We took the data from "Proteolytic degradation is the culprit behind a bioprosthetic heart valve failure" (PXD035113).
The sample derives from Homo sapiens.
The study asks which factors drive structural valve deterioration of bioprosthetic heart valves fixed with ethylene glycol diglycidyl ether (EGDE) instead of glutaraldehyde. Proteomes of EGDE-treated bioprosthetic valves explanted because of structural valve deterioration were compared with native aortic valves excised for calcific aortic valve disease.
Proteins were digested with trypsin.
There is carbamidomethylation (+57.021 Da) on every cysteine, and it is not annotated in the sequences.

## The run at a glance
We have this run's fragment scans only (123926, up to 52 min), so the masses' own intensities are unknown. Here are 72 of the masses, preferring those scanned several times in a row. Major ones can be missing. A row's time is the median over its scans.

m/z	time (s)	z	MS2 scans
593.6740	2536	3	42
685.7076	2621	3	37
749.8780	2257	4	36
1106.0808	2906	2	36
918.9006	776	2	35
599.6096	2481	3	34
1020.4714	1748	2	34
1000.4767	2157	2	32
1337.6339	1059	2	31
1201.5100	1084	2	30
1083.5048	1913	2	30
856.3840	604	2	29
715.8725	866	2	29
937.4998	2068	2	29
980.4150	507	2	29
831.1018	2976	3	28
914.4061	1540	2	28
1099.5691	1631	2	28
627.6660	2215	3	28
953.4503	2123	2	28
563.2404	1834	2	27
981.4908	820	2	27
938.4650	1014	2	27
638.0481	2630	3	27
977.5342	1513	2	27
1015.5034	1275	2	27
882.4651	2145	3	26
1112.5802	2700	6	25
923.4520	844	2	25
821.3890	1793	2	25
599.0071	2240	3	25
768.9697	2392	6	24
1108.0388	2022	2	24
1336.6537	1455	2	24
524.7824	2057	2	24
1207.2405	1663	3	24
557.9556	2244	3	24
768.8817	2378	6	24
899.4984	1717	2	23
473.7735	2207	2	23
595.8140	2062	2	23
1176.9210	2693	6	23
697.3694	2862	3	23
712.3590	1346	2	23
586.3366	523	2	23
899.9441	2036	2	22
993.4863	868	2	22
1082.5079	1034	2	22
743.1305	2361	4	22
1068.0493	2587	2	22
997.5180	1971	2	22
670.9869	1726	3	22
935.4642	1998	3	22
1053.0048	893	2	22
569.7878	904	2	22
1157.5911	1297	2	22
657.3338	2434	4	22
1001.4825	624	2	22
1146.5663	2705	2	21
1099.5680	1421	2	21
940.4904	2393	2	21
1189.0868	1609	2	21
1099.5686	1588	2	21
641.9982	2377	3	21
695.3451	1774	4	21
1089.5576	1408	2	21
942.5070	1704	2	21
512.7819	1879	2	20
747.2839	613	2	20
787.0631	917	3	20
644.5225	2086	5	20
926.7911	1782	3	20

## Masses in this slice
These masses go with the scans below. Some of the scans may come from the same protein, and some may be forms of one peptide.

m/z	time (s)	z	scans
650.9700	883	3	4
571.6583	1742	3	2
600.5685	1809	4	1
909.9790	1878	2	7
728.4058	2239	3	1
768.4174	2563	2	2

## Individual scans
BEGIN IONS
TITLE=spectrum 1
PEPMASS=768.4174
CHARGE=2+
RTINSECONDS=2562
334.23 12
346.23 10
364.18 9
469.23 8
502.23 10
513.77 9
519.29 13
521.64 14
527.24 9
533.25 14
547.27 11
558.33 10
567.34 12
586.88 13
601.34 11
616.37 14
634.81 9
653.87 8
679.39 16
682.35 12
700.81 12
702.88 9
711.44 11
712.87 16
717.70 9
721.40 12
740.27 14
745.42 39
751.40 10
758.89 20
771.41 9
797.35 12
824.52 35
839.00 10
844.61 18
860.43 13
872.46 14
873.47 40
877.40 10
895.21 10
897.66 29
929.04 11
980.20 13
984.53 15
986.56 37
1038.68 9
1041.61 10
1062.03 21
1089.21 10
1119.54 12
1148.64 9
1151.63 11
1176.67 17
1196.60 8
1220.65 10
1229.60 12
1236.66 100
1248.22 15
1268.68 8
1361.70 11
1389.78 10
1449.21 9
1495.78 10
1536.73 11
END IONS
Peptide call: LWSYLQELLQSR
Match probability: 99%
Not ruled out: none
Source protein: Spectrin beta chain, erythrocytic (SPTB, P11277)
Peak identities: 616.37: y5+, 745.42: y6+ +E, 873.47: y7+ +Q, 986.56: y8+ +L, 1236.66: y10+ +SY, 1361.70: b11+

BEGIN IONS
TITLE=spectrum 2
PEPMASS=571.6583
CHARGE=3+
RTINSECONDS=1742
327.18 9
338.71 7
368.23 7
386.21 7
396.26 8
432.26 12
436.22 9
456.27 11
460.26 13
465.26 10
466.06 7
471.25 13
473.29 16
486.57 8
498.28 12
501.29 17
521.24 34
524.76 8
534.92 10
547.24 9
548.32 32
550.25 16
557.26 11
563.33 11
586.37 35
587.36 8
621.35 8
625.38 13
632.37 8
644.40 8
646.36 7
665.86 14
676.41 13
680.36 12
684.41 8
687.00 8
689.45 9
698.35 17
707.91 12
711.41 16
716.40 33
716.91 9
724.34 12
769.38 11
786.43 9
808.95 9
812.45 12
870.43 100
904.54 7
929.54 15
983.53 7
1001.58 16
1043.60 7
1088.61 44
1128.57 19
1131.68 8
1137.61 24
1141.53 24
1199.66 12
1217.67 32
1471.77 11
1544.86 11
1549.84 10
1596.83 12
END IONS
Peptide call: PAITLESPDIKYPLR
Match probability: 99%
Not ruled out: none
Source protein: NADH-cytochrome b5 reductase 3 (CYB5R3, P00387)
Peak identities: 548.32: y4+, 676.41: y5+ +K, 338.71: y5++, 904.54: y7+ +DI, 1001.58: y8+ +P, 501.29: y8++, 1088.61: y9+ +S, 1217.67: y10+ +E, 665.86: y11++ +L, 716.40: y12++ +T, 1544.86: y13+ +I, 368.23: y3-NH3+, 1199.66: y10-H2O+

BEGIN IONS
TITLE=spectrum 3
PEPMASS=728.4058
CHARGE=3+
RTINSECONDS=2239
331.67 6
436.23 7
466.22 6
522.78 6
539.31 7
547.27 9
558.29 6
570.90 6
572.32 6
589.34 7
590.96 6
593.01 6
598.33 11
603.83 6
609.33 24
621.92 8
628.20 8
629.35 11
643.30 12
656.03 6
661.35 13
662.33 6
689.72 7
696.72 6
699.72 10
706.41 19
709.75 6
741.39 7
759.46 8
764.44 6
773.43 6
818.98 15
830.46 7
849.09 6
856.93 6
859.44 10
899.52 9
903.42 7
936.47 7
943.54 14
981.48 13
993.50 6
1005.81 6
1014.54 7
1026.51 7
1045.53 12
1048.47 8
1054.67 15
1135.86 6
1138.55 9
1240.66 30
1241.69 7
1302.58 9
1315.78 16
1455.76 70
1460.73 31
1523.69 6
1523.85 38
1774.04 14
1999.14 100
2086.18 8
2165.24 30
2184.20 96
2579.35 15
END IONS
Peptide call: PSPQHILGLPVGQHIYLSAR
Match probability: 99%
Not ruled out: none
Source protein: NADH-cytochrome b5 reductase 3 (CYB5R3, P00387)
Peak identities: 609.33: y5+, 522.78: y9++, 572.32: y10++ +V, 1240.66: y11+ +P, 1523.85: y14+ +LGL, 818.98: y15++ +I, 1774.04: y16+ +H, 1999.14: y18+ +PQ, 2086.18: y19+ +S, 547.27: b5+, 773.43: b7+ +IL, 830.46: b8+ +G, 943.54: b9+ +L, 436.23: GQHI internal

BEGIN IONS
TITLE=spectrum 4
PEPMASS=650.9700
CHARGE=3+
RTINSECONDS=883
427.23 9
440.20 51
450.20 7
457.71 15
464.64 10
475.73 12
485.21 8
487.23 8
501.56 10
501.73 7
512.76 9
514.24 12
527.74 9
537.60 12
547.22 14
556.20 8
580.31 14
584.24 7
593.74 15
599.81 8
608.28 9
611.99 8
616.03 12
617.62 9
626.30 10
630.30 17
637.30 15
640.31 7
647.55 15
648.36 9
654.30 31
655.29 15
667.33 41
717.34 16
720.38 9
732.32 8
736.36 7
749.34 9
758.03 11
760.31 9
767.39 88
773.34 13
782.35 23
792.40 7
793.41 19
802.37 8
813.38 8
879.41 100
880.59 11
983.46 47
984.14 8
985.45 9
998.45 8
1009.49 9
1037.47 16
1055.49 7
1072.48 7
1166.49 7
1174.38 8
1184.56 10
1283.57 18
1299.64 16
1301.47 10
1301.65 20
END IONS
Peptide call: HTASAWLM[+15.9949]SAPN[+0.9840]SGPHNR
Match probability: 85%
Not ruled out: none
Source protein: N-acetylmuramoyl-L-alanine amidase (PGLYRP2, Q96PD5)
Peak identities: 667.33: y6+, 782.35: y7+ +N[+0.9840], 879.41: y8+ +P, 475.73: y9++ +A, 1037.47: y10+ +S, 654.30: b6+, 767.39: b7+ +L, 457.71: b8++ +M[+15.9949], 584.24: y11-NH3++, 450.20: b5-H2O+, 527.74: b10-H2O++, 626.30: a6+

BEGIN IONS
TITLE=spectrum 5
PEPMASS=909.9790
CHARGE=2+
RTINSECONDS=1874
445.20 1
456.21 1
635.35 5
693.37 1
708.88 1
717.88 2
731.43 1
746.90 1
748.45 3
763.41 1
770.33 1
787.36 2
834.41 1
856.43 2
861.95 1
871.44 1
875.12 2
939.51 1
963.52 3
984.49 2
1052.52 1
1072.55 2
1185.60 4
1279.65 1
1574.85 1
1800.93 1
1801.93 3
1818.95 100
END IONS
Peptide call: PSLSHLLSQYYGAGVAR
Match probability: 90%
Not ruled out: none
Source protein: N-acetylmuramoyl-L-alanine amidase (PGLYRP2, Q96PD5)
Peak identities: 693.37: y7+, 856.43: y8+ +Y, 984.49: y9+ +Q, 717.88: y13++, 635.35: b6+, 748.45: b7+ +L, 963.52: b9+ +SQ, 708.88: y13-H2O++, 1818.95: p+

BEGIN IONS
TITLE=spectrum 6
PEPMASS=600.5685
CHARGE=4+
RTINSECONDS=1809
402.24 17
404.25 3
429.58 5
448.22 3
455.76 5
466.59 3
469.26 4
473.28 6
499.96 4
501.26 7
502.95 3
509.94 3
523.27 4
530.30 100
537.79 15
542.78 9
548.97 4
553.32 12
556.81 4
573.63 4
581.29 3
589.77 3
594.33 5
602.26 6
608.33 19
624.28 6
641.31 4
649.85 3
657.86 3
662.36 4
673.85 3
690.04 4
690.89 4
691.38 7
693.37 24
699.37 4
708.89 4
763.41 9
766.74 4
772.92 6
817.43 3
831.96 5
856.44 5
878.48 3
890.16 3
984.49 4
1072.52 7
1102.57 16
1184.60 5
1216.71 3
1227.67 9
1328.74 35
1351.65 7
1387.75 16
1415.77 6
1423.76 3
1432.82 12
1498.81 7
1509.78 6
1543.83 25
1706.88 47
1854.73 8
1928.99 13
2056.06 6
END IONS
Against scan 5, the neutral mass is about 580.30 Da heavier. The peaks in common include that scan's y7+, y8+ and y9+. Moved by the same mass: scan 5's b7+ to 1328.74 (b12+ here), b9+ to 1543.83 (b14+ here).
Peptide call: TPEPRPSLSHLLSQYYGAGVAR
Match probability: 99%
Not ruled out: none
Source protein: N-acetylmuramoyl-L-alanine amidase (PGLYRP2, Q96PD5)
Peak identities: 402.24: y4+, 473.28: y5+ +A, 530.30: y6+ +G, 693.37: y7+ +Y, 856.44: y8+ +Y, 984.49: y9+ +Q, 1184.60: y11+ +LS, 691.38: y19+++, 766.74: y21+++ +PE, 878.48: b8+, 1102.57: b10+ +SH, 608.33: b11++ +L, 1328.74: b12+ +L, 1415.77: b13+ +S, 1543.83: b14+ +Q, 1706.88: b15+ +Y, 542.78: b10-H2O++, 699.37: b13-H2O++, 763.41: b14-H2O++

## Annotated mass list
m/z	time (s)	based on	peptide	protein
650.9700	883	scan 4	HTASAWLM[+15.9949]SAPN[+0.9840]SGPHNR	PGLYRP2
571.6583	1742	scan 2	PAITLESPDIKYPLR	CYB5R3
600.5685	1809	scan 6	TPEPRPSLSHLLSQYYGAGVAR	PGLYRP2
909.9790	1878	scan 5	PSLSHLLSQYYGAGVAR	PGLYRP2
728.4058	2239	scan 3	PSPQHILGLPVGQHIYLSAR	CYB5R3
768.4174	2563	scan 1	LWSYLQELLQSR	SPTB

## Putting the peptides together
- Scans 2 and 3: 2 peptides of NADH-cytochrome b5 reductase 3 (CYB5R3, P00387). These scans cover residues 32-46 and 65-84 of its 301 residues.
- Scans 4, 5 and 6: 3 peptides of N-acetylmuramoyl-L-alanine amidase (PGLYRP2, Q96PD5). These scans cover residues 48-65 and 289-310 of its 576 residues.